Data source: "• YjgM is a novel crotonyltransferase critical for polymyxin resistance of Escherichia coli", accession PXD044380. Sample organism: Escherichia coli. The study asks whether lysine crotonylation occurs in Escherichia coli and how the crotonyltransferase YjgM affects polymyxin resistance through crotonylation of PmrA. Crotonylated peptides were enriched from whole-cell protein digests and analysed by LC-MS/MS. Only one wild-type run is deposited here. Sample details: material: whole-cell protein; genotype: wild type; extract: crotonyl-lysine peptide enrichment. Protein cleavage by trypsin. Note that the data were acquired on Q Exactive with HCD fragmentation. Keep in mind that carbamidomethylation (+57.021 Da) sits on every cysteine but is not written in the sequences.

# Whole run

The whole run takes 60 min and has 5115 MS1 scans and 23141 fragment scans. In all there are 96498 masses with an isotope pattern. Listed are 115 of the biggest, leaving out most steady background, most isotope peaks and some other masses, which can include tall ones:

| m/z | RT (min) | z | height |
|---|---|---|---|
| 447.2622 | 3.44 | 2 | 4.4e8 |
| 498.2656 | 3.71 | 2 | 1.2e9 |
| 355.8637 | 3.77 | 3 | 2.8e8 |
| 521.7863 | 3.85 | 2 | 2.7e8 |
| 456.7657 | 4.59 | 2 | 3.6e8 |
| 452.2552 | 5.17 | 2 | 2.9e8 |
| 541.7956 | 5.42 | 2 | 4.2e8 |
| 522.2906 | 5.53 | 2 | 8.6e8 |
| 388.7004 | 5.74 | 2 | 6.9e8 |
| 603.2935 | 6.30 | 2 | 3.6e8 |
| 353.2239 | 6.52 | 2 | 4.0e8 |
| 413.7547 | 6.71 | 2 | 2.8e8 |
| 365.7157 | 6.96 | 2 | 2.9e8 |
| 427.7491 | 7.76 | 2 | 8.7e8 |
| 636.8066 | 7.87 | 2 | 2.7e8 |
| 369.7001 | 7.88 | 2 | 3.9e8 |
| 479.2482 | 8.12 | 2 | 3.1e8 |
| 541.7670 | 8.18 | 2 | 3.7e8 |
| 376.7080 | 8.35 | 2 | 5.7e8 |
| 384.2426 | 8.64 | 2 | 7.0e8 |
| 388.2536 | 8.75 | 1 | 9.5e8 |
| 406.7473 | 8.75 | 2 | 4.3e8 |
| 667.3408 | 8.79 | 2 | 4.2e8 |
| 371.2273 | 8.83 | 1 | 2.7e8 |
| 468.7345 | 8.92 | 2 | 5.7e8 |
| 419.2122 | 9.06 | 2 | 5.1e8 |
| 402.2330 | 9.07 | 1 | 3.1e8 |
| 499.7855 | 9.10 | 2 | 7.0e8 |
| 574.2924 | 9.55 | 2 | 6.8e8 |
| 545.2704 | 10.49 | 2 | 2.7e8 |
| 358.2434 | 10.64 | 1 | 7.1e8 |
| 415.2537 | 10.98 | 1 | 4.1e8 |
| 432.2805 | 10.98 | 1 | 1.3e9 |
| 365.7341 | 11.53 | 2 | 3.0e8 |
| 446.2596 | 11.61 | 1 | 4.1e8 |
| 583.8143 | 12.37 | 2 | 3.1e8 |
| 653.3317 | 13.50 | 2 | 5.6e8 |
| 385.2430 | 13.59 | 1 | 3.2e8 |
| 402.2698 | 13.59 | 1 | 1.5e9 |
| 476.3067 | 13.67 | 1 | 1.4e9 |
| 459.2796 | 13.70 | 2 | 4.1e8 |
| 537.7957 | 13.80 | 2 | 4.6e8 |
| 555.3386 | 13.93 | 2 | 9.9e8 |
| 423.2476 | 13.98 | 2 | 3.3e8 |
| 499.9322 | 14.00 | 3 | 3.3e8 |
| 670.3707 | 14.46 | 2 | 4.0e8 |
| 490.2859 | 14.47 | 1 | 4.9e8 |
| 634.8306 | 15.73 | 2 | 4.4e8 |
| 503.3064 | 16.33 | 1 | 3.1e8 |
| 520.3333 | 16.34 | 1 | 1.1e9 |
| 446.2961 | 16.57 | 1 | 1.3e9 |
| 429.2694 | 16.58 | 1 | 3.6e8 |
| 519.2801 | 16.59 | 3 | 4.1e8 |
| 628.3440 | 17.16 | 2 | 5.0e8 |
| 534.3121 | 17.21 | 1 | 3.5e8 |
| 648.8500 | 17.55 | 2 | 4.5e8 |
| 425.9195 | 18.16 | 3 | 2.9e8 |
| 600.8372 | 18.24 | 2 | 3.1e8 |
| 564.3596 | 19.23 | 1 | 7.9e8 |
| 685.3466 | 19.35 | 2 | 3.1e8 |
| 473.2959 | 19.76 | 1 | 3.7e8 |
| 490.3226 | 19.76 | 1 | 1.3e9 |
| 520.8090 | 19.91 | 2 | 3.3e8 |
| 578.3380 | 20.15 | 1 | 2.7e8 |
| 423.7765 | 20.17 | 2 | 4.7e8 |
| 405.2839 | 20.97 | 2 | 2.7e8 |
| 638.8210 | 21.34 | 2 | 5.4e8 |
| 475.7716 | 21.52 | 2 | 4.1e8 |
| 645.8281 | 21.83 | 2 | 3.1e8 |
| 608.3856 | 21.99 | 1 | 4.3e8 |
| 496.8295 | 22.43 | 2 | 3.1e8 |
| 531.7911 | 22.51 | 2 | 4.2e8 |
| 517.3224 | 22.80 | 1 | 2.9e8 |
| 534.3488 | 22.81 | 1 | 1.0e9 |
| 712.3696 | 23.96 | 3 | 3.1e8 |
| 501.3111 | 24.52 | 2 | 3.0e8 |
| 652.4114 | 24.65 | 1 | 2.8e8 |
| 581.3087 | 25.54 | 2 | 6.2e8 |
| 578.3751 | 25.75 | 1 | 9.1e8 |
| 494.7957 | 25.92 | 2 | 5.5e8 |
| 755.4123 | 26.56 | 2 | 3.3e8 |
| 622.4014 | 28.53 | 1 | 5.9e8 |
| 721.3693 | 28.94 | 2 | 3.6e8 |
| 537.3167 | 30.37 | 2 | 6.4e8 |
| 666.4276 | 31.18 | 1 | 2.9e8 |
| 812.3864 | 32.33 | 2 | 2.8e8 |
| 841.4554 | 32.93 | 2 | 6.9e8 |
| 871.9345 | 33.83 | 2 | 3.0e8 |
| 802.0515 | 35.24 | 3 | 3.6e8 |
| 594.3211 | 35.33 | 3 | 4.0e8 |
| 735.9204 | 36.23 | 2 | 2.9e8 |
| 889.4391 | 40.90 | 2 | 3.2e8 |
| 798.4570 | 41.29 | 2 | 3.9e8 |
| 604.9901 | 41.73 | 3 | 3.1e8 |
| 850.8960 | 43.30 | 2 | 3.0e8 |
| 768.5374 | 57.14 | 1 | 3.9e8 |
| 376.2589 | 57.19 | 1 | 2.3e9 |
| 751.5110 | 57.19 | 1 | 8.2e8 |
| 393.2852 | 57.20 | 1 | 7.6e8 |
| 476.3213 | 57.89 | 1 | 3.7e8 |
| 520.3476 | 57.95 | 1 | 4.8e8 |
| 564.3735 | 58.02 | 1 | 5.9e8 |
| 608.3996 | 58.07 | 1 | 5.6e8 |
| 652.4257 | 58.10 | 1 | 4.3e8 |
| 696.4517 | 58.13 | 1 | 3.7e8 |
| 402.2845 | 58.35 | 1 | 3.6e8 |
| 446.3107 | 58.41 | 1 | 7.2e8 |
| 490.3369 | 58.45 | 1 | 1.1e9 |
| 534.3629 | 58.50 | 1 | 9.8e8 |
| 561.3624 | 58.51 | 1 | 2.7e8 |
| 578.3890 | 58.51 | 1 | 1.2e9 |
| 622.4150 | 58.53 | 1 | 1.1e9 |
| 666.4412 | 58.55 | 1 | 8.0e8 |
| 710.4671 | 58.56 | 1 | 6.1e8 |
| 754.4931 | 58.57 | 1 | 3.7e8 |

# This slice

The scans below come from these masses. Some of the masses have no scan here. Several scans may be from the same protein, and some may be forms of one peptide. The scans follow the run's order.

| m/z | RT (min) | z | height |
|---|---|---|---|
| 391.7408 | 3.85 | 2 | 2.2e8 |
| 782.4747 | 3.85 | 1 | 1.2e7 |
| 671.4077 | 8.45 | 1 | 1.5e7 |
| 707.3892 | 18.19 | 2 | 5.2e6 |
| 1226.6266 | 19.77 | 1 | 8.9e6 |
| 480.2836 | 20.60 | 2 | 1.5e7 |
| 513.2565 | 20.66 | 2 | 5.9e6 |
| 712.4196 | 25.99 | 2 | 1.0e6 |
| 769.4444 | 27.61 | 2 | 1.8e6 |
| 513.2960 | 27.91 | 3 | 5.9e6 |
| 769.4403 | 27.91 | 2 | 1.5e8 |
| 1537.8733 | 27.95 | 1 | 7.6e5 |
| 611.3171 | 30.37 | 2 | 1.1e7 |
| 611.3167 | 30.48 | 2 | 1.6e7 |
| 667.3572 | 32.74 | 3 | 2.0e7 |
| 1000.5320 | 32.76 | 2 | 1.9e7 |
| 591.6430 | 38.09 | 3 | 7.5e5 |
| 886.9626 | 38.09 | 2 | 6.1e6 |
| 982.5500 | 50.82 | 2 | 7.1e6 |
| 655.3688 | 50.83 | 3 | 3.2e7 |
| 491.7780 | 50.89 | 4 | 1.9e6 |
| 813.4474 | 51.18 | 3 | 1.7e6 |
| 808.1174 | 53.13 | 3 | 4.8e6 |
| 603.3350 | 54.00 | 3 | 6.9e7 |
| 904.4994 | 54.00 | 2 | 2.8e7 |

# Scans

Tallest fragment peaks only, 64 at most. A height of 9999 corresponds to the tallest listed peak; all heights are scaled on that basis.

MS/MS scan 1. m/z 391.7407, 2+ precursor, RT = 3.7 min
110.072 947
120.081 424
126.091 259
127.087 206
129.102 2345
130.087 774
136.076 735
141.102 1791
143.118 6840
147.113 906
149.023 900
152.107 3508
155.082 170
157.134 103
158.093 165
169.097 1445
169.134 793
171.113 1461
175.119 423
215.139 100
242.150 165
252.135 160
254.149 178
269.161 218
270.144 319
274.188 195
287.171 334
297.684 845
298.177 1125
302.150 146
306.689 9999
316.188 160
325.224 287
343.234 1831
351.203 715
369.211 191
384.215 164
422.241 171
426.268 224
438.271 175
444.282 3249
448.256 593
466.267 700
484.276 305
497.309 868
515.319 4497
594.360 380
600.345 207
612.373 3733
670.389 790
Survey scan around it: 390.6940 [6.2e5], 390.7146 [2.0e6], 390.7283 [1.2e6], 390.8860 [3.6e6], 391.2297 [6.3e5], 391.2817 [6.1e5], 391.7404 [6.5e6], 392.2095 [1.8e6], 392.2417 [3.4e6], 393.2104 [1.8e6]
Fragment matches:
ion	m/z
y1 +K	147.113
y2 +K[Crotonyl]	343.234
y3 +T	444.282
y4 +A	515.319
y5 +P	612.373
y5(2+)	306.689
b2 +AV	171.113
y1-H2O	129.102
y1-NH3	130.087
y2-H2O	325.224
y3-H2O	426.268
y4-H2O	497.309
y5-H2O	594.360
y5-H2O(2+)	297.684
y5-NH3(2+)	298.177
b5-H2O	422.241
a2	143.118
int PA-CO	141.102
int PA	169.097
int PAT-H2O	252.135
int PAT	270.144
int ATK[Crotonyl]-H2O	351.203
int ATK[Crotonyl]	369.211
int PATK[Crotonyl]	466.267
Interpretation: AVPATK[Crotonyl]K 90%

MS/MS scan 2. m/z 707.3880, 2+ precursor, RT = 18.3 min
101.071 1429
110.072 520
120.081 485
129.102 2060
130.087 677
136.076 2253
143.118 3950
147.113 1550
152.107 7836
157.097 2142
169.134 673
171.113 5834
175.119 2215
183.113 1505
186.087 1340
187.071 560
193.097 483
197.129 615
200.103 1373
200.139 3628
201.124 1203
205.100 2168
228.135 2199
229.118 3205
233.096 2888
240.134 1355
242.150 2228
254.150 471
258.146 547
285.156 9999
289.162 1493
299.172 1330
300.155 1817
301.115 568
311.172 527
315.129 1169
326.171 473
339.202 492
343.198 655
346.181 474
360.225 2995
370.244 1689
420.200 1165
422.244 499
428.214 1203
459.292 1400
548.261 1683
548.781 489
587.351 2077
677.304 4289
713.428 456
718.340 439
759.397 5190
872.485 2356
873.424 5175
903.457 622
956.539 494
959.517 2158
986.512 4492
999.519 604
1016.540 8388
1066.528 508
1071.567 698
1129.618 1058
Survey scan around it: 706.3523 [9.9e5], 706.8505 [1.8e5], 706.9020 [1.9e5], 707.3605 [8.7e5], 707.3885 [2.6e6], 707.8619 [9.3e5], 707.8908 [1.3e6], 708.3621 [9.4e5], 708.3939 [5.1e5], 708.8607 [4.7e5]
Fragment matches:
ion	m/z
y1 +K	147.113
y3 +NV	360.225
y4 +V	459.292
y5 +Q	587.351
y7 +GD	759.397
y8 +L	872.485
y9 +S	959.517
y10 +G	1016.540
y11 +L	1129.618
b2 +VA	171.113
b3 +N	285.156
y1-H2O	129.102
y1-NH3	130.087
y3-NH3	343.198
y10-NH3	999.519
a2	143.118
int LGS-H2O	240.134
int LGS	258.146
int ANL	299.172
int GDQ	301.115
Q immonium	101.071
Interpretation: VANLGSLGDQVNVK 99%

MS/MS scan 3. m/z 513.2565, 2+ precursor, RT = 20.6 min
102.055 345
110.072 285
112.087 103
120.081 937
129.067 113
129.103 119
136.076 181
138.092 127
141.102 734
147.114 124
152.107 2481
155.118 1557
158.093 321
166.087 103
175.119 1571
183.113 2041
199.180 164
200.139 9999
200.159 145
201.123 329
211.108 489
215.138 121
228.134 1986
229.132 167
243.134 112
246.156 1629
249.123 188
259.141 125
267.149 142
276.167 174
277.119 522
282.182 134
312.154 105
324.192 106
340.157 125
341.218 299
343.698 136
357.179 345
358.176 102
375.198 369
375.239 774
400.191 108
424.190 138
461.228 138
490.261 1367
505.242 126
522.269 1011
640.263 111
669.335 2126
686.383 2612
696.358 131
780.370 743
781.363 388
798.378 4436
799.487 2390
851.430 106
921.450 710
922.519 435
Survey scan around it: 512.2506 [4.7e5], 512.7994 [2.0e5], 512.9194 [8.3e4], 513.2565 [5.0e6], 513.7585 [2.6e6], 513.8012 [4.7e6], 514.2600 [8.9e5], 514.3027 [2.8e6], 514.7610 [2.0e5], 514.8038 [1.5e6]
Fragment matches:
ion	m/z
y1 +R	175.119
y2 +A	246.156
y3 +E	375.198
y4 +F	522.269
y5 +F	669.335
y6 +E	798.378
b2 +NI	228.134
b3 +E	357.179
y1-NH3	158.093
y2-NH3	229.132
y3-NH3	358.176
y4-NH3	505.242
b2-NH3	211.108
a2	200.139
int IE-CO	215.138
int IE	243.134
int EF-CO	249.123
int EF	277.119
int EFF	424.190
E immonium	102.055
R-NH3 immonium	112.087
F immonium	120.081
Interpretation: NIEFFEAR 99%

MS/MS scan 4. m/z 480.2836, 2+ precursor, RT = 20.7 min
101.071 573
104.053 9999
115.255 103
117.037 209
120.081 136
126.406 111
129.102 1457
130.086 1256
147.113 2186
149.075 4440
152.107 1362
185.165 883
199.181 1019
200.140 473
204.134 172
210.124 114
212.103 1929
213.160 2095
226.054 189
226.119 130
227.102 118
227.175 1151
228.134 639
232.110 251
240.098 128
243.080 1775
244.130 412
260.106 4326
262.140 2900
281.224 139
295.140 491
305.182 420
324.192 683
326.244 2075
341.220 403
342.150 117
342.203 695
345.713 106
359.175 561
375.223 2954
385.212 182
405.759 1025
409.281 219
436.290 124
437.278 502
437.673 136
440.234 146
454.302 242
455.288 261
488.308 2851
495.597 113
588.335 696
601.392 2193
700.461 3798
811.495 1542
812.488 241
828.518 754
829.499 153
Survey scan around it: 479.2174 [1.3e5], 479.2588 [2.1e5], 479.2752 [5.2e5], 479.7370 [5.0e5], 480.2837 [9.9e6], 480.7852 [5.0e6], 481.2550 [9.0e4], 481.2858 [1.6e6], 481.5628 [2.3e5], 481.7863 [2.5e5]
Fragment matches:
ion	m/z
y1 +K	147.113
y2 +D	262.140
y3 +L	375.223
y4 +L	488.308
y5 +I	601.392
y6 +V	700.461
y7 +Q	828.518
b2 +MQ	260.106
b3 +V	359.175
y1-H2O	129.102
y1-NH3	130.086
y2-H2O	244.130
y7-NH3	811.495
y7-H2O(2+)	405.759
b2-NH3	243.080
b3-NH3	342.150
a2	232.110
int VI-CO	185.165
int IL-CO	199.181
int QV-CO	200.140
int VI	213.160
int IL	227.175
int QV	228.134
int VIL	326.244
int QVI	341.220
int LLD	342.203
int QVIL	454.302
int ILLD	455.288
Q immonium	101.071
M immonium	104.053
Interpretation: MQVILLDK 99%

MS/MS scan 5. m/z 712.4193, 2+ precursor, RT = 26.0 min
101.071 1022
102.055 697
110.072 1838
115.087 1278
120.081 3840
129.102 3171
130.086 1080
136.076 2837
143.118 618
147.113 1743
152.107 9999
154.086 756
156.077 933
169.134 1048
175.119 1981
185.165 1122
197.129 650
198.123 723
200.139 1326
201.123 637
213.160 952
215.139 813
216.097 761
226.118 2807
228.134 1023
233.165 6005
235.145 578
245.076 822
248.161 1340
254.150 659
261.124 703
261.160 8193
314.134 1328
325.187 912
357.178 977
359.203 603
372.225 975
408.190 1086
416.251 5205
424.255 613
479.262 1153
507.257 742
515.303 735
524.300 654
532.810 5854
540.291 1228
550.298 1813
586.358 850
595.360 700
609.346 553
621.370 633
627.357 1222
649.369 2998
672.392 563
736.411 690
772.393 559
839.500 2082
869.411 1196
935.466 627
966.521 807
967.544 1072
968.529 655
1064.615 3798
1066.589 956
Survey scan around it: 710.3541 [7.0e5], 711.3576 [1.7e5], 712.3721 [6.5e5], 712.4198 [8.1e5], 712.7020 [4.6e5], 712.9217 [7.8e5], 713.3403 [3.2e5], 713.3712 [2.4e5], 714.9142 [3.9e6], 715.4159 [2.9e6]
Fragment matches:
ion	m/z
y1 +K	147.113
y2 +T	248.161
y4 +PA	416.251
y6 +AV	586.358
y8 +GK[Crotonyl]	839.500
y10 +PQ	1064.615
y10(2+)	532.810
b2 +FL	261.160
y1-H2O	129.102
y1-NH3	130.086
y10-NH3(2+)	524.300
a2	233.165
int VPQ	325.187
int GK[Crotonyl]AV	424.255
int PQGK[Crotonyl]	479.262
int PQGK[Crotonyl]A	550.298
int PQGK[Crotonyl]AV	649.369
Q immonium	101.071
F immonium	120.081
Interpretation: FLVPQGK[Crotonyl]AVPATK 90%

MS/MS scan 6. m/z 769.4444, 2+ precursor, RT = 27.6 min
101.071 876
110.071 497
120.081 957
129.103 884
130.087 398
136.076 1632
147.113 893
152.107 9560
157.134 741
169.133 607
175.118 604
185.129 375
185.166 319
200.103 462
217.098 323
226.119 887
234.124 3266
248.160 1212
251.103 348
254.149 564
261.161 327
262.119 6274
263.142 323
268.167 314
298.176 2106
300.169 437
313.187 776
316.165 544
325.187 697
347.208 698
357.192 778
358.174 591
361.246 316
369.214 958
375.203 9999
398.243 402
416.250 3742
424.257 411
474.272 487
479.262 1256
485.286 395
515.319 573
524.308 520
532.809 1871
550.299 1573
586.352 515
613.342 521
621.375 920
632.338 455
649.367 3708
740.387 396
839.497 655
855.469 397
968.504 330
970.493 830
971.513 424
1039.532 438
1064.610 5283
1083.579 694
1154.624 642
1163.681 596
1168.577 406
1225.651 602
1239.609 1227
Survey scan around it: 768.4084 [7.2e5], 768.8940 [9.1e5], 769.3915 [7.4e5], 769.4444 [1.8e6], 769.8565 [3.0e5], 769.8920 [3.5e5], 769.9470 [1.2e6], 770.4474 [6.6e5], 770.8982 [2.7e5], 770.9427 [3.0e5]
Against scan 5, this peptide measures about 114.05 Da heavier. Recurring here: that scan's y1, y2, y4, y6, y8, y10 and y10(2+). Moved by the same mass: scan 5's b2 to 375.203 (b3 here).
Fragment matches:
ion	m/z
y1 +K	147.113
y2 +T	248.160
y4 +PA	416.250
y5 +V	515.319
y6 +A	586.352
y8 +GK[Crotonyl]	839.497
y10 +PQ	1064.610
y10(2+)	532.809
y11 +V	1163.681
b2 +NF	262.119
b3 +L	375.203
b4 +V	474.272
y1-H2O	129.103
y1-NH3	130.087
y4-H2O	398.243
b3-H2O	357.192
b3-NH3	358.174
a2	234.124
a3	347.208
int PQ	226.119
int GK[Crotonyl]	254.149
int FL	261.161
int K[Crotonyl]A	268.167
int VPQ	325.187
int VPAT	369.214
int GK[Crotonyl]AV	424.257
int PQGK[Crotonyl]	479.262
int PQGK[Crotonyl]A	550.299
int PQGK[Crotonyl]AV	649.367
Q immonium	101.071
F immonium	120.081
Interpretation: NFLVPQGK[Crotonyl]AVPATK 99%

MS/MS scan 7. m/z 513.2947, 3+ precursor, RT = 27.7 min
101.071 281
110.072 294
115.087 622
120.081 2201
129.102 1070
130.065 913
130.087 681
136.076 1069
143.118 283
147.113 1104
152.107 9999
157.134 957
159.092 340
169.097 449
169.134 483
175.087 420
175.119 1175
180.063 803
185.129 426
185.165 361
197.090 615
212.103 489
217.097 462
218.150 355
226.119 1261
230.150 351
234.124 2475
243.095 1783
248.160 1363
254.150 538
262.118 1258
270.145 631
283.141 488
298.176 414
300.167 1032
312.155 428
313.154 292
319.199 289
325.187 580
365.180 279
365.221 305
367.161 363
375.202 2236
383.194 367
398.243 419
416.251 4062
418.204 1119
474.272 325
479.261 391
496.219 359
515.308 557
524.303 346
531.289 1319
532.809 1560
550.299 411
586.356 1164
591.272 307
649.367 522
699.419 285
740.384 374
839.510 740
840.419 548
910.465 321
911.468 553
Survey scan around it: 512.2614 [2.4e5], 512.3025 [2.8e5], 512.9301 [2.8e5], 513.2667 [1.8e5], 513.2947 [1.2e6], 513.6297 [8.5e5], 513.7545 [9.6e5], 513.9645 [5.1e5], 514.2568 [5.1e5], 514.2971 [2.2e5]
Same neutral mass as scan 6, at another charge and at about the same time. Shared peaks include scan 6's b2, b3, b4, y1, y2, y4, y6 and y10(2+).
Fragment matches:
ion	m/z
y1 +K	147.113
y2 +T	248.160
y3 +A	319.199
y4 +P	416.251
y6 +AV	586.356
y10(2+)	532.809
b2 +NF	262.118
b3 +L	375.202
b4 +V	474.272
y1-H2O	129.102
y1-NH3	130.087
y2-H2O	230.150
y4-H2O	398.243
a2	234.124
int PAT	270.145
int PQG	283.141
int VPQ	325.187
int PQGK[Crotonyl]	479.261
int PQGK[Crotonyl]A	550.299
int PQGK[Crotonyl]AV	649.367
Q immonium	101.071
F immonium	120.081
Interpretation: NFLVPQGK[Crotonyl]AVPATK 99%

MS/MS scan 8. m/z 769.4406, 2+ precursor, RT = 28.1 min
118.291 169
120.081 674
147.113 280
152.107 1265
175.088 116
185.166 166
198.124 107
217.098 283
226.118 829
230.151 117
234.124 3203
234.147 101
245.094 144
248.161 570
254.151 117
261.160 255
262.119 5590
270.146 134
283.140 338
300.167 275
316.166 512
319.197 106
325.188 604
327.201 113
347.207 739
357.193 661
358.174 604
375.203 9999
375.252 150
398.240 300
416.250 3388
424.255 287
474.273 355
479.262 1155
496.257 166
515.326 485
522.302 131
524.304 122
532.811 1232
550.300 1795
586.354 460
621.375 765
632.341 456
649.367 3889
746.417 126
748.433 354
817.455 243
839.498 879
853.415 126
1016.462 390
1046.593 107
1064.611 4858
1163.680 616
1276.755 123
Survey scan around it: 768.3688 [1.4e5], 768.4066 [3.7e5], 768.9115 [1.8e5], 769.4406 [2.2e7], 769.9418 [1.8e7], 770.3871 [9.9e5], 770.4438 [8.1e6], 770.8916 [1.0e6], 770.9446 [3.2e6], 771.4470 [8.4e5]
Same neutral mass as scan 7, in a different charge state and at about the same time. The peaks in common include scan 7's b3, b4, y1, y2, y3, y4, y6 and y10(2+).
Fragment matches:
ion	m/z
y1 +K	147.113
y2 +T	248.161
y3 +A	319.197
y4 +P	416.250
y5 +V	515.326
y6 +A	586.354
y8 +GK[Crotonyl]	839.498
y10 +PQ	1064.611
y10(2+)	532.811
y11 +V	1163.680
y12 +L	1276.755
b2 +NF	262.119
b3 +L	375.203
b4 +V	474.273
y2-H2O	230.151
y4-H2O	398.240
y10-H2O	1046.593
b2-NH3	245.094
b3-H2O	357.193
b3-NH3	358.174
a2	234.124
a3	347.207
int PQ-CO	198.124
int PQ	226.118
int GK[Crotonyl]	254.151
int FL	261.160
int PAT	270.146
int PQG	283.140
int VPQ	325.188
int GK[Crotonyl]AV	424.255
int PQGK[Crotonyl]	479.262
int PQGK[Crotonyl]A	550.300
int PQGK[Crotonyl]AV	649.367
F immonium	120.081
Interpretation: NFLVPQGK[Crotonyl]AVPATK 99%

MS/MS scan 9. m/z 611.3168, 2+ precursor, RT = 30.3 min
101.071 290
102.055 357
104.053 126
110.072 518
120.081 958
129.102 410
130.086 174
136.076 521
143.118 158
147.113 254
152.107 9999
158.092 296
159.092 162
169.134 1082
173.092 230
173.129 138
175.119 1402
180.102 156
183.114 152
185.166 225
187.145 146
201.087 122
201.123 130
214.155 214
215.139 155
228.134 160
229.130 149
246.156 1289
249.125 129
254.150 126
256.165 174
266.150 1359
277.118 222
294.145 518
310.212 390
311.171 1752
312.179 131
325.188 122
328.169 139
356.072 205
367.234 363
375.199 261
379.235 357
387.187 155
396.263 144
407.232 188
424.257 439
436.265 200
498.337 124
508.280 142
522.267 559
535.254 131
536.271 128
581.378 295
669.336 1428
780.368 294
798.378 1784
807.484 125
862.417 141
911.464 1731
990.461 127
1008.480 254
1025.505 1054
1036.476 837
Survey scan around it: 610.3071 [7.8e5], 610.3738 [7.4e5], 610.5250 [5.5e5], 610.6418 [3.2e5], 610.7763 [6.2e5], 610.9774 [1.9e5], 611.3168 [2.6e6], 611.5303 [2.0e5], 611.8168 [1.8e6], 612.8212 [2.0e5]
Against scan 3, this peptide measures about 196.12 Da heavier. The peaks in common include that scan's y1, y2, y3, y4, y5 and y6. Shifted by that mass: that scan's b2 to 424.257 (b3 here).
Fragment matches:
ion	m/z
y1 +R	175.119
y2 +A	246.156
y3 +E	375.199
y4 +F	522.267
y5 +F	669.336
y6 +E	798.378
y7 +I	911.464
y8 +N	1025.505
b2 +K[Crotonyl]N	311.171
b3 +I	424.257
y1-NH3	158.092
y2-NH3	229.130
y6-H2O	780.368
y8-NH3	1008.480
b2-NH3	294.145
b3-NH3	407.232
b4-NH3	536.271
a1	169.134
a3	396.263
int EA-CO	173.092
int EA	201.087
int NI	228.134
int EF-CO	249.125
int EF	277.118
E immonium	102.055
F immonium	120.081
Interpretation: K[Crotonyl]NIEFFEAR 99%

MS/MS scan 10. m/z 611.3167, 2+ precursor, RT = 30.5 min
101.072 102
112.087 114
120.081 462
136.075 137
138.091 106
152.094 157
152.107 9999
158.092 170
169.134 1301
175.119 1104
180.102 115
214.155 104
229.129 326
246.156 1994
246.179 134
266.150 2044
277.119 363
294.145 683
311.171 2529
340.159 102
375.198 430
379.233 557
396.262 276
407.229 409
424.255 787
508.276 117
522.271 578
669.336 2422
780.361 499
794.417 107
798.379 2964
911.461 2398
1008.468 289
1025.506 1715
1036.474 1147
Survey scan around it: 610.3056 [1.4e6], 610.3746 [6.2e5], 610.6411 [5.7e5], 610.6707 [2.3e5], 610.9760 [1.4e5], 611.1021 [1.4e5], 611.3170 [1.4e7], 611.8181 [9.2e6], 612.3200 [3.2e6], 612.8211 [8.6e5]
Same precursor as scan 9 and at about the same time. Shared peaks include scan 9's y1, y2, y3, y4, y5, y6, y7 and y8.
Fragment matches:
ion	m/z
y1 +R	175.119
y2 +A	246.156
y3 +E	375.198
y4 +F	522.271
y5 +F	669.336
y6 +E	798.379
y7 +I	911.461
y8 +N	1025.506
b2 +K[Crotonyl]N	311.171
b3 +I	424.255
y1-NH3	158.092
y2-NH3	229.129
y6-H2O	780.361
b2-NH3	294.145
b3-NH3	407.229
a1	169.134
a3	396.262
int EF	277.119
R-NH3 immonium	112.087
F immonium	120.081
Interpretation: K[Crotonyl]NIEFFEAR 99%

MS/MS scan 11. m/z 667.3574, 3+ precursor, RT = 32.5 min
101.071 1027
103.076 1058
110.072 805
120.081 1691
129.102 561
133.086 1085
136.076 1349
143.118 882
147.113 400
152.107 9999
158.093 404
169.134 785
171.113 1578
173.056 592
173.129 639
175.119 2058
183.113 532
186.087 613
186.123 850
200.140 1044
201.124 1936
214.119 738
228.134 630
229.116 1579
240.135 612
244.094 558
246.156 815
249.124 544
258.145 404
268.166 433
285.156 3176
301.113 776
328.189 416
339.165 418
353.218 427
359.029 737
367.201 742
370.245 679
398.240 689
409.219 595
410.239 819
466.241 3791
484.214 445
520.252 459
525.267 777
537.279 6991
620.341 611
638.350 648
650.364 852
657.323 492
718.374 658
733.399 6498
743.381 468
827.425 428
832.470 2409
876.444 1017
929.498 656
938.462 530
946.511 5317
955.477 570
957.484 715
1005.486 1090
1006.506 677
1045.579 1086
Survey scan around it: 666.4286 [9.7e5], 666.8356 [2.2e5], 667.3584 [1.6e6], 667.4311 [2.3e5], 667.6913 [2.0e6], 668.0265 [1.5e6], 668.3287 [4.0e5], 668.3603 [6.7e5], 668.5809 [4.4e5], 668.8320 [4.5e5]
Relative to scan 2, the neutral mass is about 586.29 Da heavier. The peaks in common include that scan's b2 and b3. Moved by the same mass: that scan's y1 to 733.399 (y6 here), y3 to 946.511 (y8 here), y4 to 1045.579 (y9 here).
Fragment matches:
ion	m/z
y1 +R	175.119
y2 +A	246.156
y3 +Y	409.219
y4 +G	466.241
y5 +A	537.279
y6 +K[Crotonyl]	733.399
y6(2+)	367.201
y7 +V	832.470
y8 +N	946.511
y9 +V	1045.579
b2 +VA	171.113
b3 +N	285.156
b4 +L	398.240
b9	827.425
b10 +Q	955.477
y1-NH3	158.093
y5-NH3	520.252
b6-NH3	525.267
b7-NH3	638.350
b10-NH3	938.462
a2	143.118
a4	370.245
int GD	173.056
int SL-CO	173.129
int SL-H2O	183.113
int AN	186.087
int VN-CO	186.123
int NL-CO	200.140
int SL	201.124
int VN	214.119
int NL	228.134
int LGS-H2O	240.135
int DQ	244.094
int LGS	258.145
int K[Crotonyl]A	268.166
int GDQ	301.113
int NVK[Crotonyl]	410.239
Q immonium	101.071
Y immonium	136.076
Interpretation: VANLGSLGDQVNVK[Crotonyl]AGYAR 99%

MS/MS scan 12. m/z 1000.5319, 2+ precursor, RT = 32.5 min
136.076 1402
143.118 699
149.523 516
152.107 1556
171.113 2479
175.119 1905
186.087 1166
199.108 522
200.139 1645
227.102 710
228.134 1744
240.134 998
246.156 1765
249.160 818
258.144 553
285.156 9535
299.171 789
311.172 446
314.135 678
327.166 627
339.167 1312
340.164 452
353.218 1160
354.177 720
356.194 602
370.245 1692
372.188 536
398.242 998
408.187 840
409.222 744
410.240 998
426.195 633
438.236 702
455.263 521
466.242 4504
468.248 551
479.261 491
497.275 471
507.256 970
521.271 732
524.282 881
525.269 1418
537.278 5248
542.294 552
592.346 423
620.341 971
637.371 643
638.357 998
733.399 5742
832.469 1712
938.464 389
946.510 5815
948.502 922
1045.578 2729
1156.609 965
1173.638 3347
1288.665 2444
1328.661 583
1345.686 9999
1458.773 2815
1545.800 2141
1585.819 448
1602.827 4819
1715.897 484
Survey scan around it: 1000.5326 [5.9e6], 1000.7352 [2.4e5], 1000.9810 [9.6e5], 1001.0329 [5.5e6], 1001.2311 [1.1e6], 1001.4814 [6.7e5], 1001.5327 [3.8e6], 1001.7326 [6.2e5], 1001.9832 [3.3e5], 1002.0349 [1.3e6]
Same neutral mass as scan 11, in a different charge state and at about the same time. The peaks in common include that scan's y2, y3, y4, y5, y6, y7, y8 and y9.
Fragment matches:
ion	m/z
y1 +R	175.119
y2 +A	246.156
y3 +Y	409.222
y4 +G	466.242
y5 +A	537.278
y6 +K[Crotonyl]	733.399
y7 +V	832.469
y8 +N	946.510
y9 +V	1045.578
y10 +Q	1173.638
y11 +D	1288.665
y12 +G	1345.686
y13 +L	1458.773
y14 +S	1545.800
y15 +G	1602.827
y16 +L	1715.897
b2 +VA	171.113
b3 +N	285.156
b4 +L	398.242
b5 +G	455.263
b6 +S	542.294
y10-NH3	1156.609
y12-NH3	1328.661
b5-NH3	438.236
b6-H2O	524.282
b6-NH3	525.269
b7-H2O	637.371
b7-NH3	638.357
b10-NH3	938.464
a2	143.118
a4	370.245
int AN	186.087
int NL-CO	200.139
int NL	228.134
int LGS-H2O	240.134
int LGS	258.144
int ANL	299.171
int ANLG	356.194
int NLGS	372.188
int NVK[Crotonyl]	410.240
Y immonium	136.076
Interpretation: VANLGSLGDQVNVK[Crotonyl]AGYAR 99%

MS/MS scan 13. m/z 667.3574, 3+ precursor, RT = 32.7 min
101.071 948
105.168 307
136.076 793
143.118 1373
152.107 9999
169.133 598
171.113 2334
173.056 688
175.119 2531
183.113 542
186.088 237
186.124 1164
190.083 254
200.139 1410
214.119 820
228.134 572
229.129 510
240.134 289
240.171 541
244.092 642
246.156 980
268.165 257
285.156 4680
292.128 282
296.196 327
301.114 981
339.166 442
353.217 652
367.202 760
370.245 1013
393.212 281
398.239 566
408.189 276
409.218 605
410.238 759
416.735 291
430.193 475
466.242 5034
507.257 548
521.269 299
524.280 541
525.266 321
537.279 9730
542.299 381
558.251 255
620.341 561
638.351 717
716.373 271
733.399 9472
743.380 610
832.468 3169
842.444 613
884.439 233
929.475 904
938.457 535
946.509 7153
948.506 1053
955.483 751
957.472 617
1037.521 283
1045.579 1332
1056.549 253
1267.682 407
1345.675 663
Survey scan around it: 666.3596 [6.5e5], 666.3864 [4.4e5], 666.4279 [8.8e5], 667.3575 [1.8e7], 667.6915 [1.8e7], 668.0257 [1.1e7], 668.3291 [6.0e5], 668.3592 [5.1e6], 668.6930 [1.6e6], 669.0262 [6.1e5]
Same precursor as scan 11 and at about the same time. The peaks in common include scan 11's y3, y4, y5, y6, y6(2+), y7, y8 and y9.
Fragment matches:
ion	m/z
y1 +R	175.119
y2 +A	246.156
y3 +Y	409.218
y4 +G	466.242
y5 +A	537.279
y6 +K[Crotonyl]	733.399
y6(2+)	367.202
y7 +V	832.468
y7(2+)	416.735
y8 +N	946.509
y9 +V	1045.579
y12 +GDQ	1345.675
b2 +VA	171.113
b3 +N	285.156
b4 +L	398.239
b6 +GS	542.299
b10	955.483
y2-NH3	229.129
y6-NH3	716.373
y8-NH3	929.475
b6-H2O	524.280
b6-NH3	525.266
b7-NH3	638.351
b10-NH3	938.457
b11-NH3	1037.521
a2	143.118
a4	370.245
int GD	173.056
int AN	186.088
int VN-CO	186.124
int NL-CO	200.139
int VN	214.119
int NL	228.134
int K[Crotonyl]A-CO	240.171
int DQ	244.092
int K[Crotonyl]A	268.165
int AGY	292.128
int VK[Crotonyl]	296.196
int GDQ	301.114
int NVK[Crotonyl]	410.238
Q immonium	101.071
Y immonium	136.076
Interpretation: VANLGSLGDQVNVK[Crotonyl]AGYAR 99%

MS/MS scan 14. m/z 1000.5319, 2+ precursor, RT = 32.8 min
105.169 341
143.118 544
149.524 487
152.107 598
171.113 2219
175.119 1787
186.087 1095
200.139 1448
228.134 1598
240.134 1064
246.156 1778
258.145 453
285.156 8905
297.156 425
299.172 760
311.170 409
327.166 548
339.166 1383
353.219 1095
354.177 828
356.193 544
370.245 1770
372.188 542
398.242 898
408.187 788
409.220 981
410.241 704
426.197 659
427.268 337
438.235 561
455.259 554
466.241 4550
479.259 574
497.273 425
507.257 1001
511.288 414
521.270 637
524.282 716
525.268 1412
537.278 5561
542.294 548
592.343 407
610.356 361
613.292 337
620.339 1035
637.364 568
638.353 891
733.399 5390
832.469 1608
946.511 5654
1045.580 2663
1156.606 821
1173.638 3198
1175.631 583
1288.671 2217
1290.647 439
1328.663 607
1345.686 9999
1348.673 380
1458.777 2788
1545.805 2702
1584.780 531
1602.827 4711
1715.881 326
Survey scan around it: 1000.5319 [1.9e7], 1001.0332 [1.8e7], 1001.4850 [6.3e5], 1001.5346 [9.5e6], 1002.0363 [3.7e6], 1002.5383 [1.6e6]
Same precursor as scan 12 and at about the same time. Shared peaks include that scan's y8, y9, y10, y11, y12, y13, y14 and y15.
Fragment matches:
ion	m/z
y1 +R	175.119
y2 +A	246.156
y3 +Y	409.220
y4 +G	466.241
y5 +A	537.278
y6 +K[Crotonyl]	733.399
y7 +V	832.469
y8 +N	946.511
y9 +V	1045.580
y10 +Q	1173.638
y11 +D	1288.671
y12 +G	1345.686
y13 +L	1458.777
y14 +S	1545.805
y15 +G	1602.827
b2 +VA	171.113
b3 +N	285.156
b4 +L	398.242
b5 +G	455.259
b6 +S	542.294
y10-NH3	1156.606
y12-NH3	1328.663
b5-NH3	438.235
b6-H2O	524.282
b6-NH3	525.268
b7-H2O	637.364
b7-NH3	638.353
a2	143.118
a4	370.245
a5	427.268
int AN	186.087
int NL-CO	200.139
int NL	228.134
int LGS-H2O	240.134
int LGS	258.145
int ANL	299.172
int ANLG	356.193
int NLGS	372.188
int NVK[Crotonyl]	410.241
Interpretation: VANLGSLGDQVNVK[Crotonyl]AGYAR 99%

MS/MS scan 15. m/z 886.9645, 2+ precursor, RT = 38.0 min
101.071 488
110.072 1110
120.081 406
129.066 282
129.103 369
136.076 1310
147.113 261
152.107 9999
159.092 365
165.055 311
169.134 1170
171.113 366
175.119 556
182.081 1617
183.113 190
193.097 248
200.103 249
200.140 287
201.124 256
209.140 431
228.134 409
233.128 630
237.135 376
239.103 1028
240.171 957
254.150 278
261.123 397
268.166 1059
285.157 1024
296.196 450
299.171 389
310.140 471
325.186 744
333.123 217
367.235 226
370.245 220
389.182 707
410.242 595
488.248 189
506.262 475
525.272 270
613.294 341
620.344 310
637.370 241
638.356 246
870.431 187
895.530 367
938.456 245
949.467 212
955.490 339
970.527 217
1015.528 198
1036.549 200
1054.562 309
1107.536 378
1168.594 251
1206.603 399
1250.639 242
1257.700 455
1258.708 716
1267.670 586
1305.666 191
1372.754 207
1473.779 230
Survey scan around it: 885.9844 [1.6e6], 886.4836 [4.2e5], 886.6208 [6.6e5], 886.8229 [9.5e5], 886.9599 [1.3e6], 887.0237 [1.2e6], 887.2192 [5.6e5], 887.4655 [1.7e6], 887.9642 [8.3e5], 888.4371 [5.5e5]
Compared with scan 12, the neutral mass is about 227.13 Da lighter. The peaks in common include that scan's b2 and b3. Shifted by that mass: that scan's y3 to 182.081 (y1 here), y4 to 239.103 (y2 here), y5 to 310.140 (y3 here), y6 to 506.262 (y4 here).
Fragment matches:
ion	m/z
y1 +Y	182.081
y2 +G	239.103
y3 +A	310.140
y4 +K[Crotonyl]	506.262
b2 +VA	171.113
b3 +N	285.157
b10	955.490
b11 +V	1054.562
b12 +N	1168.594
b13 +V	1267.670
y4-H2O	488.248
b6-NH3	525.272
b7-H2O	637.370
b7-NH3	638.356
b10-NH3	938.456
b11-H2O	1036.549
b13-NH3	1250.639
int ANL	299.171
int K[Crotonyl]AG	325.186
int VK[Crotonyl]A	367.235
int NVK[Crotonyl]	410.242
Q immonium	101.071
Y immonium	136.076
Interpretation: VANLGSLGDQVNVK[Crotonyl]AGY 90%

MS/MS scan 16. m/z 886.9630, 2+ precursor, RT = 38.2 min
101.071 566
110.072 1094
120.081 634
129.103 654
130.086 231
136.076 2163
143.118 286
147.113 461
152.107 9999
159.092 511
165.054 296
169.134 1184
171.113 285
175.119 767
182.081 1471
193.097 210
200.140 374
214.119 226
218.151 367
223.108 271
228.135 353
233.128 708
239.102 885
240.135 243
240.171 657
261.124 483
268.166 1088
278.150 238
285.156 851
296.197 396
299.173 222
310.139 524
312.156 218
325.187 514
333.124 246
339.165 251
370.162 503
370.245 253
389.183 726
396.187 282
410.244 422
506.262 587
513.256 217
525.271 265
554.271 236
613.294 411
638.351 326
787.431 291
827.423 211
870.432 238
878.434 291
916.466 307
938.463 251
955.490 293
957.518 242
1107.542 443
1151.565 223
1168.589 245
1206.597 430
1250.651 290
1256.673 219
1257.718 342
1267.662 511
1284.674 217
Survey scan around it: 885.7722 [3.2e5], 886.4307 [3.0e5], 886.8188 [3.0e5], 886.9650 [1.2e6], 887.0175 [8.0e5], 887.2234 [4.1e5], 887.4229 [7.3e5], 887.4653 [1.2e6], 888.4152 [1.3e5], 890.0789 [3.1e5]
The same precursor as scan 15 and at about the same time. Shared peaks include that scan's b3, b10, b12, b13, y1, y2, y3 and y4.
Fragment matches:
ion	m/z
y1 +Y	182.081
y2 +G	239.102
y3 +A	310.139
y4 +K[Crotonyl]	506.262
b2 +VA	171.113
b3 +N	285.156
b9	827.423
b10 +Q	955.490
b12 +VN	1168.589
b13 +V	1267.662
b6-NH3	525.271
b7-NH3	638.351
b10-NH3	938.463
b12-NH3	1151.565
a2	143.118
int ANL	299.173
int K[Crotonyl]AG	325.187
Q immonium	101.071
Y immonium	136.076
Interpretation: VANLGSLGDQVNVK[Crotonyl]AGY 90%

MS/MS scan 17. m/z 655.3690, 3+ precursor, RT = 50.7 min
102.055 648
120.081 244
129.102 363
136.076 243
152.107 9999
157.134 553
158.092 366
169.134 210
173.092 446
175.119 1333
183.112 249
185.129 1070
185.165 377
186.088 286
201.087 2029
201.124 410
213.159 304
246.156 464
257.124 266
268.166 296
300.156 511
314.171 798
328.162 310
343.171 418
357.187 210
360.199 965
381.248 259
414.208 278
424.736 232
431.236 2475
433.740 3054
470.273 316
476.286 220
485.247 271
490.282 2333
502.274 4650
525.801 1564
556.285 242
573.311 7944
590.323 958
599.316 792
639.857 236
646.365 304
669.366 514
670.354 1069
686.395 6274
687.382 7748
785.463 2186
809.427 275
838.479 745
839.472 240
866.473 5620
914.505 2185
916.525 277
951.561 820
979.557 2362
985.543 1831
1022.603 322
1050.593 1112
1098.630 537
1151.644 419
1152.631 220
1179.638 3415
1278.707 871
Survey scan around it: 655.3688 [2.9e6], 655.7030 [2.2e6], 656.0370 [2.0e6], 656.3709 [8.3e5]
Fragment matches:
ion	m/z
y1 +R	175.119
y2 +A	246.156
y3 +N	360.199
y4 +A	431.236
y5 +A	502.274
y6 +A	573.311
y7 +L	686.395
y8 +V	785.463
y9 +E	914.505
y10 +A	985.543
y11 +L	1098.630
b3 +RAE	357.187
b4 +L	470.273
b5 +E	599.316
b6 +A	670.354
b7 +K[Crotonyl]	866.473
b7(2+)	433.740
b8 +L	979.557
b8(2+)	490.282
b9 +A	1050.593
b9(2+)	525.801
b10 +E	1179.638
b10(2+)	590.323
b11 +V	1278.707
b11(2+)	639.857
y1-NH3	158.092
y3-NH3	343.171
y4-NH3	414.208
y5-NH3	485.247
y6-NH3	556.285
y7-NH3	669.366
b7-H2O(2+)	424.736
a7	838.479
a8	951.561
a9	1022.603
a10	1151.644
int LA-CO	157.134
int AE-CO	173.092
int LA	185.129
int VL-CO	185.165
int AN	186.088
int AE	201.087
int VL	213.159
int AAN	257.124
int AK[Crotonyl]	268.166
int AEV	300.156
int AEL	314.171
int AAAN	328.162
int AK[Crotonyl]L	381.248
E immonium	102.055
Interpretation: RAELEAK[Crotonyl]LAEVLAAANAR 99%

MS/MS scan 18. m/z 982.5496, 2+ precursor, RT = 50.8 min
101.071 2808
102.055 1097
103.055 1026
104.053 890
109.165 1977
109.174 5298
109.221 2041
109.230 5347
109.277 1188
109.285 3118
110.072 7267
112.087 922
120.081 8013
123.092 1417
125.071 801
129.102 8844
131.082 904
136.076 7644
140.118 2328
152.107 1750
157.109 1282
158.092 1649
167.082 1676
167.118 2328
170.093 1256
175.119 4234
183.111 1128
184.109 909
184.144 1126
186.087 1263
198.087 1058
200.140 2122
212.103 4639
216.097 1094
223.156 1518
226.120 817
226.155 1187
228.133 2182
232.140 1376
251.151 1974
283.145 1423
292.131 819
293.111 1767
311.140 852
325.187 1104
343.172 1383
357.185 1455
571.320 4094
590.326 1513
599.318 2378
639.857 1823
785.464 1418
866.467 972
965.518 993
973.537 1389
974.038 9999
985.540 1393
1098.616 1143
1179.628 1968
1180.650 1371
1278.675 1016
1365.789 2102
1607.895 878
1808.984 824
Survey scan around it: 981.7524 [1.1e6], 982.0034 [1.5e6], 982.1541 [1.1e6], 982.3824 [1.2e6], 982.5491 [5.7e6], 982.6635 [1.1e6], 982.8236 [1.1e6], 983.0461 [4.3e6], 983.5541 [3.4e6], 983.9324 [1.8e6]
Same neutral mass as scan 17, in a different charge state and at about the same time. Shared peaks include scan 17's b7, b10, b10(2+), b11(2+), y1, y8, y10 and y11.
Fragment matches:
ion	m/z
y1 +R	175.119
y8	785.464
y10 +AE	985.540
y11 +L	1098.616
y13 +AK[Crotonyl]	1365.789
y15 +LE	1607.895
b3 +RAE	357.185
b5 +LE	599.318
b7 +AK[Crotonyl]	866.467
b10 +LAE	1179.628
b10(2+)	590.326
b11(2+) +V	639.857
y1-H2O	157.109
y1-NH3	158.092
y3-NH3	343.172
a5	571.320
precursor-H2O(2+)	973.537
precursor-NH3(2+)	974.038
E immonium	102.055
R-NH3 immonium	112.087
Interpretation: RAELEAK[Crotonyl]LAEVLAAANAR 90%

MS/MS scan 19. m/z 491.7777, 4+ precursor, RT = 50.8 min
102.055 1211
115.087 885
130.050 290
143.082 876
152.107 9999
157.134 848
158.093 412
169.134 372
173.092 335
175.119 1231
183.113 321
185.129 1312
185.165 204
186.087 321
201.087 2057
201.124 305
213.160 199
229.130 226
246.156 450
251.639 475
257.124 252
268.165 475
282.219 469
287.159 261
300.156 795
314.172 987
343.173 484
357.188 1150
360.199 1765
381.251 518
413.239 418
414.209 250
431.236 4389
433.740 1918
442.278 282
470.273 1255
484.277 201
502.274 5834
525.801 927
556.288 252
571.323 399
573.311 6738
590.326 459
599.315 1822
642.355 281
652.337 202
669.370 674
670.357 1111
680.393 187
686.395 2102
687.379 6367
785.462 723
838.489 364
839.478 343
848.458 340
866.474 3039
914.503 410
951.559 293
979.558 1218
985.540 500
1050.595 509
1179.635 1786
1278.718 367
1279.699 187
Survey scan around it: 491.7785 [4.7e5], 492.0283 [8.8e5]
Same neutral mass as scan 18, at another charge and at about the same time. The peaks in common include that scan's b3, b5, b7, b10, b10(2+), y1, y8 and y10.
Fragment matches:
ion	m/z
y1 +R	175.119
y2 +A	246.156
y3 +N	360.199
y4 +A	431.236
y5 +A	502.274
y5(2+)	251.639
y6 +A	573.311
y6(2+)	287.159
y7 +L	686.395
y8 +V	785.462
y9 +E	914.503
y10 +A	985.540
b3 +RAE	357.188
b4 +L	470.273
b5 +E	599.315
b6 +A	670.357
b7 +K[Crotonyl]	866.474
b7(2+)	433.740
b8 +L	979.558
b9 +A	1050.595
b9(2+)	525.801
b10 +E	1179.635
b10(2+)	590.326
y1-NH3	158.093
y2-NH3	229.130
y3-NH3	343.173
y4-NH3	414.209
y6-NH3	556.288
y7-NH3	669.370
b6-H2O	652.337
b7-H2O	848.458
a4	442.278
a5	571.323
a6	642.355
a8	951.559
int AA-CO	115.087
int AA	143.082
int LA-CO	157.134
int AE-CO	173.092
int LA	185.129
int VL-CO	185.165
int AN	186.087
int AE	201.087
int VL	213.160
int AAN	257.124
int AK[Crotonyl]	268.165
int AEV	300.156
int AEL	314.172
int AK[Crotonyl]L	381.251
int LAEV	413.239
E immonium	102.055
Interpretation: RAELEAK[Crotonyl]LAEVLAAANAR 99%

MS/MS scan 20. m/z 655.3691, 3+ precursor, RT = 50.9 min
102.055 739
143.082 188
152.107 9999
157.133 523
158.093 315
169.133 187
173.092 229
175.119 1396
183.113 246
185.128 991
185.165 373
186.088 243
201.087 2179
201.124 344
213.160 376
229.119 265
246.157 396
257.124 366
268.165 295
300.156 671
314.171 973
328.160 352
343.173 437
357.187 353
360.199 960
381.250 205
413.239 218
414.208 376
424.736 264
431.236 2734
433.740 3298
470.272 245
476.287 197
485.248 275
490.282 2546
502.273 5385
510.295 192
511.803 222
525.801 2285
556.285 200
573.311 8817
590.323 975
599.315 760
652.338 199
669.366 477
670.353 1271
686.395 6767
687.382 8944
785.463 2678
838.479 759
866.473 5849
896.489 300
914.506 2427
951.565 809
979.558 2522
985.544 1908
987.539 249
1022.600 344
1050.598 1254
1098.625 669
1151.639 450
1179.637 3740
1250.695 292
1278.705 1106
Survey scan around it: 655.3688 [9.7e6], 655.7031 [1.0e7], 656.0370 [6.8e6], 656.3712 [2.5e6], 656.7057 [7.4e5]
The same precursor as scan 17 and at about the same time. Shared peaks include that scan's y4, y5, y6, y7, y8, y9, y10 and y11.
Fragment matches:
ion	m/z
y1 +R	175.119
y2 +A	246.157
y3 +N	360.199
y4 +A	431.236
y5 +A	502.273
y6 +A	573.311
y7 +L	686.395
y8 +V	785.463
y9 +E	914.506
y10 +A	985.544
y11 +L	1098.625
b3 +RAE	357.187
b4 +L	470.272
b5 +E	599.315
b6 +A	670.353
b7 +K[Crotonyl]	866.473
b7(2+)	433.740
b8 +L	979.558
b8(2+)	490.282
b9 +A	1050.598
b9(2+)	525.801
b10 +E	1179.637
b10(2+)	590.323
b11 +V	1278.705
y1-NH3	158.093
y3-NH3	343.173
y4-NH3	414.208
y5-NH3	485.248
y6-NH3	556.285
y7-NH3	669.366
y9-H2O	896.489
b6-H2O	652.338
b7-H2O(2+)	424.736
a7	838.479
a8	951.565
a9	1022.600
a10	1151.639
int AA	143.082
int LA-CO	157.133
int AE-CO	173.092
int LA	185.128
int VL-CO	185.165
int AN	186.088
int AE	201.087
int EV-CO	201.124
int VL	213.160
int EV	229.119
int AAN	257.124
int AK[Crotonyl]	268.165
int AEV	300.156
int AEL	314.171
int AAAN	328.160
int AK[Crotonyl]L	381.250
int LAEV	413.239
int LEAK[Crotonyl]	510.295
E immonium	102.055
Interpretation: RAELEAK[Crotonyl]LAEVLAAANAR 99%

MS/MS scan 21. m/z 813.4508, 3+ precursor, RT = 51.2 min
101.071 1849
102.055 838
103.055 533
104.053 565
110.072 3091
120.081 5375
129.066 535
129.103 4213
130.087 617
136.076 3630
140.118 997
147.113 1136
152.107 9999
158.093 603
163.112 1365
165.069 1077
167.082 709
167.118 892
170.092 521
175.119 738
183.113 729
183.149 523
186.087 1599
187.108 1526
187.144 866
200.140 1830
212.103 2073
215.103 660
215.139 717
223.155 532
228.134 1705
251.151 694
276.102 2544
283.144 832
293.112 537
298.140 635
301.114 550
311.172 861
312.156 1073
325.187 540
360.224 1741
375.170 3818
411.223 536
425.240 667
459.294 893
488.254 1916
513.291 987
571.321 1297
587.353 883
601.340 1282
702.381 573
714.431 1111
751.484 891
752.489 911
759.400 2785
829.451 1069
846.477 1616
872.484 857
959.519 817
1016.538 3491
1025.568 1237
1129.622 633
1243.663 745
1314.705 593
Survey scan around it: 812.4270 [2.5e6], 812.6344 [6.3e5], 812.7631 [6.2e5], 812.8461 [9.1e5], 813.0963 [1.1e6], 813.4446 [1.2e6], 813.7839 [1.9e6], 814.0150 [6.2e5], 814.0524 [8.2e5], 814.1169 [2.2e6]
Compared with scan 2, the neutral mass is about 1024.57 Da heavier. Recurring here: that scan's y3, y4, y5, y7, y8, y9, y10 and y11.
Fragment matches:
ion	m/z
y1 +K	147.113
y3 +NV	360.224
y4 +V	459.294
y5 +Q	587.353
y6 +D	702.381
y7 +G	759.400
y8 +L	872.484
y9 +S	959.519
y10 +G	1016.538
y11 +L	1129.622
y12 +N	1243.663
y13 +A	1314.705
b2 +M[Oxidation]Q	276.102
b3 +V	375.170
b4 +I	488.254
b5 +L	601.340
b7 +LD	829.451
b8 +K[Crotonyl]	1025.568
b8(2+)	513.291
y1-H2O	129.103
y1-NH3	130.087
b2-CH4SO	212.103
b3-CH4SO	311.172
int GDQ	301.114
int DK[Crotonyl]V	411.223
int LDK[Crotonyl]	425.240
Q immonium	101.071
M immonium	104.053
Interpretation: M[Oxidation]QVILLDK[Crotonyl]VANLGSLGDQVNVK 99%

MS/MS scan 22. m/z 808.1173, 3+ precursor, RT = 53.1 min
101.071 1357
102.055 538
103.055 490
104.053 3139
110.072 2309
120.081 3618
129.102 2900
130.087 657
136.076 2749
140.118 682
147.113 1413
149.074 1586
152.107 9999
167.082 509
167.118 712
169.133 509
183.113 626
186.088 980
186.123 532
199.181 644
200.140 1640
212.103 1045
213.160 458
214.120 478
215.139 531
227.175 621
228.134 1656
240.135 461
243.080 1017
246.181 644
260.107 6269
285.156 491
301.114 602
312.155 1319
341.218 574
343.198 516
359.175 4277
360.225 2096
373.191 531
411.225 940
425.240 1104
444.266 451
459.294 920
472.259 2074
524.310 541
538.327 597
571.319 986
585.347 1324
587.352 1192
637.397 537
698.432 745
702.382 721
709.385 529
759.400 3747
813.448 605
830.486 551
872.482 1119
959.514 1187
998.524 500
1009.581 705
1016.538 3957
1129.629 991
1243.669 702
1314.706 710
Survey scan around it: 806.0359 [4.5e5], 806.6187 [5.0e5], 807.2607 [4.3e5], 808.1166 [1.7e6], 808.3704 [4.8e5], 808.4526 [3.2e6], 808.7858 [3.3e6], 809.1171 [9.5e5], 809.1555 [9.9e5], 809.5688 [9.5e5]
Against scan 21, this peptide measures about 16.00 Da lighter. Shared peaks include that scan's y6, y7, y8, y9, y10, y11, y12 and y13. Shifted by that mass: that scan's b2 to 260.107, b3 to 359.175, b4 to 472.259, b5 to 585.347, b7 to 813.448.
Fragment matches:
ion	m/z
y1 +K	147.113
y2 +V	246.181
y3 +N	360.225
y4 +V	459.294
y5 +Q	587.352
y6 +D	702.382
y7 +G	759.400
y8 +L	872.482
y9 +S	959.514
y10 +G	1016.538
y11 +L	1129.629
y12 +N	1243.669
y13 +A	1314.706
b2 +MQ	260.107
b3 +V	359.175
b4 +I	472.259
b5 +L	585.347
b6 +L	698.432
b7 +D	813.448
b8 +K[Crotonyl]	1009.581
y1-H2O	129.102
y1-NH3	130.087
y3-NH3	343.198
y10-H2O	998.524
b2-NH3	243.080
a4	444.266
int AN	186.088
int VN-CO	186.123
int IL-CO	199.181
int QV-CO	200.140
int VI	213.160
int VN	214.120
int IL	227.175
int QV	228.134
int VAN	285.156
int GDQ	301.114
int DK[Crotonyl]	312.155
int QVI	341.218
int DK[Crotonyl]V	411.225
int LDK[Crotonyl]	425.240
int LDK[Crotonyl]V	524.310
int LLDK[Crotonyl]	538.327
Q immonium	101.071
M immonium	104.053
Interpretation: MQVILLDK[Crotonyl]VANLGSLGDQVNVK 99%

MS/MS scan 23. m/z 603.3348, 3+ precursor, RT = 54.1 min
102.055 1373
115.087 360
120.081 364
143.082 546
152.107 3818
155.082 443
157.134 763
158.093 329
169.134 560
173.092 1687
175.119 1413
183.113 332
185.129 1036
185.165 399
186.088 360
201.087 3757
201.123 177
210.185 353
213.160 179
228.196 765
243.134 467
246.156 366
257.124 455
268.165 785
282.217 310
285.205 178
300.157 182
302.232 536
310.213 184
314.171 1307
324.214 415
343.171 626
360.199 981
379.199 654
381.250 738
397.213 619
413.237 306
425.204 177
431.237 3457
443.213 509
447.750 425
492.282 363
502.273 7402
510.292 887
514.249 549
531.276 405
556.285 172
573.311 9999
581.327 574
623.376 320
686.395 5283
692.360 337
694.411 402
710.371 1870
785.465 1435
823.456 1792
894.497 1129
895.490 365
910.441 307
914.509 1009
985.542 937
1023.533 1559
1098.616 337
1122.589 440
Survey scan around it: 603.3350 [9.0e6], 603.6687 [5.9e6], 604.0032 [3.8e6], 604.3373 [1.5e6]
Relative to scan 19, this peptide measures about 156.10 Da lighter. The peaks in common include scan 19's y3, y4, y5, y6, y7, y8, y9 and y10. Moved by the same mass: scan 19's b3 to 201.087 (b2 here), b4 to 314.171 (b3 here), b5 to 443.213 (b4 here), b6 to 514.249 (b5 here), b7 to 710.371 (b6 here).
Fragment matches:
ion	m/z
y1 +R	175.119
y2 +A	246.156
y3 +N	360.199
y4 +A	431.237
y5 +A	502.273
y6 +A	573.311
y7 +L	686.395
y8 +V	785.465
y9 +E	914.509
y10 +A	985.542
b2 +AE	201.087
b3 +L	314.171
b4 +E	443.213
b5 +A	514.249
b6 +K[Crotonyl]	710.371
b7 +L	823.456
b8 +A	894.497
b8(2+)	447.750
b9 +E	1023.533
y1-NH3	158.093
y3-NH3	343.171
y6-NH3	556.285
b4-H2O	425.204
b6-H2O	692.360
a2	173.092
int AA-CO	115.087
int AA	143.082
int LA-CO	157.134
int LA	185.129
int VL-CO	185.165
int AN	186.088
int VL	213.160
int EL	243.134
int AAN	257.124
int AK[Crotonyl]	268.165
int K[Crotonyl]L-CO	282.217
int AEV	300.157
int K[Crotonyl]L	310.213
int AK[Crotonyl]L	381.250
int LAEV	413.237
int LEAK[Crotonyl]	510.292
E immonium	102.055
Interpretation: AELEAK[Crotonyl]LAEVLAAANAR 99%

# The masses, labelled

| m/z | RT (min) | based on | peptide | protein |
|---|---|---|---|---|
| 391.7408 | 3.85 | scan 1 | AVPATK[Crotonyl]K | rplI |
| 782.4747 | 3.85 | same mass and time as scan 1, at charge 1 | AVPATK[Crotonyl]K | rplI |
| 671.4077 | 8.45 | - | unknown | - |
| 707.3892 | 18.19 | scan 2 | VANLGSLGDQVNVK | rplI |
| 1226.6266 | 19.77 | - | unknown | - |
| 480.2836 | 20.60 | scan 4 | MQVILLDK | rplI |
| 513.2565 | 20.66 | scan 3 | NIEFFEAR | rplI |
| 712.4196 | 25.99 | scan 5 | FLVPQGK[Crotonyl]AVPATK | rplI |
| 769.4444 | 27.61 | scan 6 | NFLVPQGK[Crotonyl]AVPATK | rplI |
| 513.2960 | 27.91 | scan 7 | NFLVPQGK[Crotonyl]AVPATK | rplI |
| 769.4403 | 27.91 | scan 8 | NFLVPQGK[Crotonyl]AVPATK | rplI |
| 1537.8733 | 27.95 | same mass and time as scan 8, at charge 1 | NFLVPQGK[Crotonyl]AVPATK | rplI |
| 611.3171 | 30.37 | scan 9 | K[Crotonyl]NIEFFEAR | rplI |
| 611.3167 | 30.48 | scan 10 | K[Crotonyl]NIEFFEAR | rplI |
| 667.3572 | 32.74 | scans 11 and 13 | VANLGSLGDQVNVK[Crotonyl]AGYAR | rplI |
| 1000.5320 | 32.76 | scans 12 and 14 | VANLGSLGDQVNVK[Crotonyl]AGYAR | rplI |
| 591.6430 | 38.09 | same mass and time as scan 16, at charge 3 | VANLGSLGDQVNVK[Crotonyl]AGY | rplI |
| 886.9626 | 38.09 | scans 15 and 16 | VANLGSLGDQVNVK[Crotonyl]AGY | rplI |
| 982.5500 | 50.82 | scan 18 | RAELEAK[Crotonyl]LAEVLAAANAR | rplI |
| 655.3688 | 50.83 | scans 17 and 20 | RAELEAK[Crotonyl]LAEVLAAANAR | rplI |
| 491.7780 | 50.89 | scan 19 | RAELEAK[Crotonyl]LAEVLAAANAR | rplI |
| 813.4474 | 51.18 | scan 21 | M[Oxidation]QVILLDK[Crotonyl]VANLGSLGDQVNVK | rplI |
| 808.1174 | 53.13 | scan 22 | MQVILLDK[Crotonyl]VANLGSLGDQVNVK | rplI |
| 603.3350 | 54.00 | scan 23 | AELEAK[Crotonyl]LAEVLAAANAR | rplI |
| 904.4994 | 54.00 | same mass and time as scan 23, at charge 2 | AELEAK[Crotonyl]LAEVLAAANAR | rplI |

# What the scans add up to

- Scans 1, 2, 3, 4, 5, 6, 7, 8, 9, 10, 11, 12, 13, 14, 15, 16, 17, 18, 19, 20, 21, 22 and 23: 12 peptides of Large ribosomal subunit protein bL9 (rplI, P0A7R3). These scans cover residues 1-68 of its 149 residues.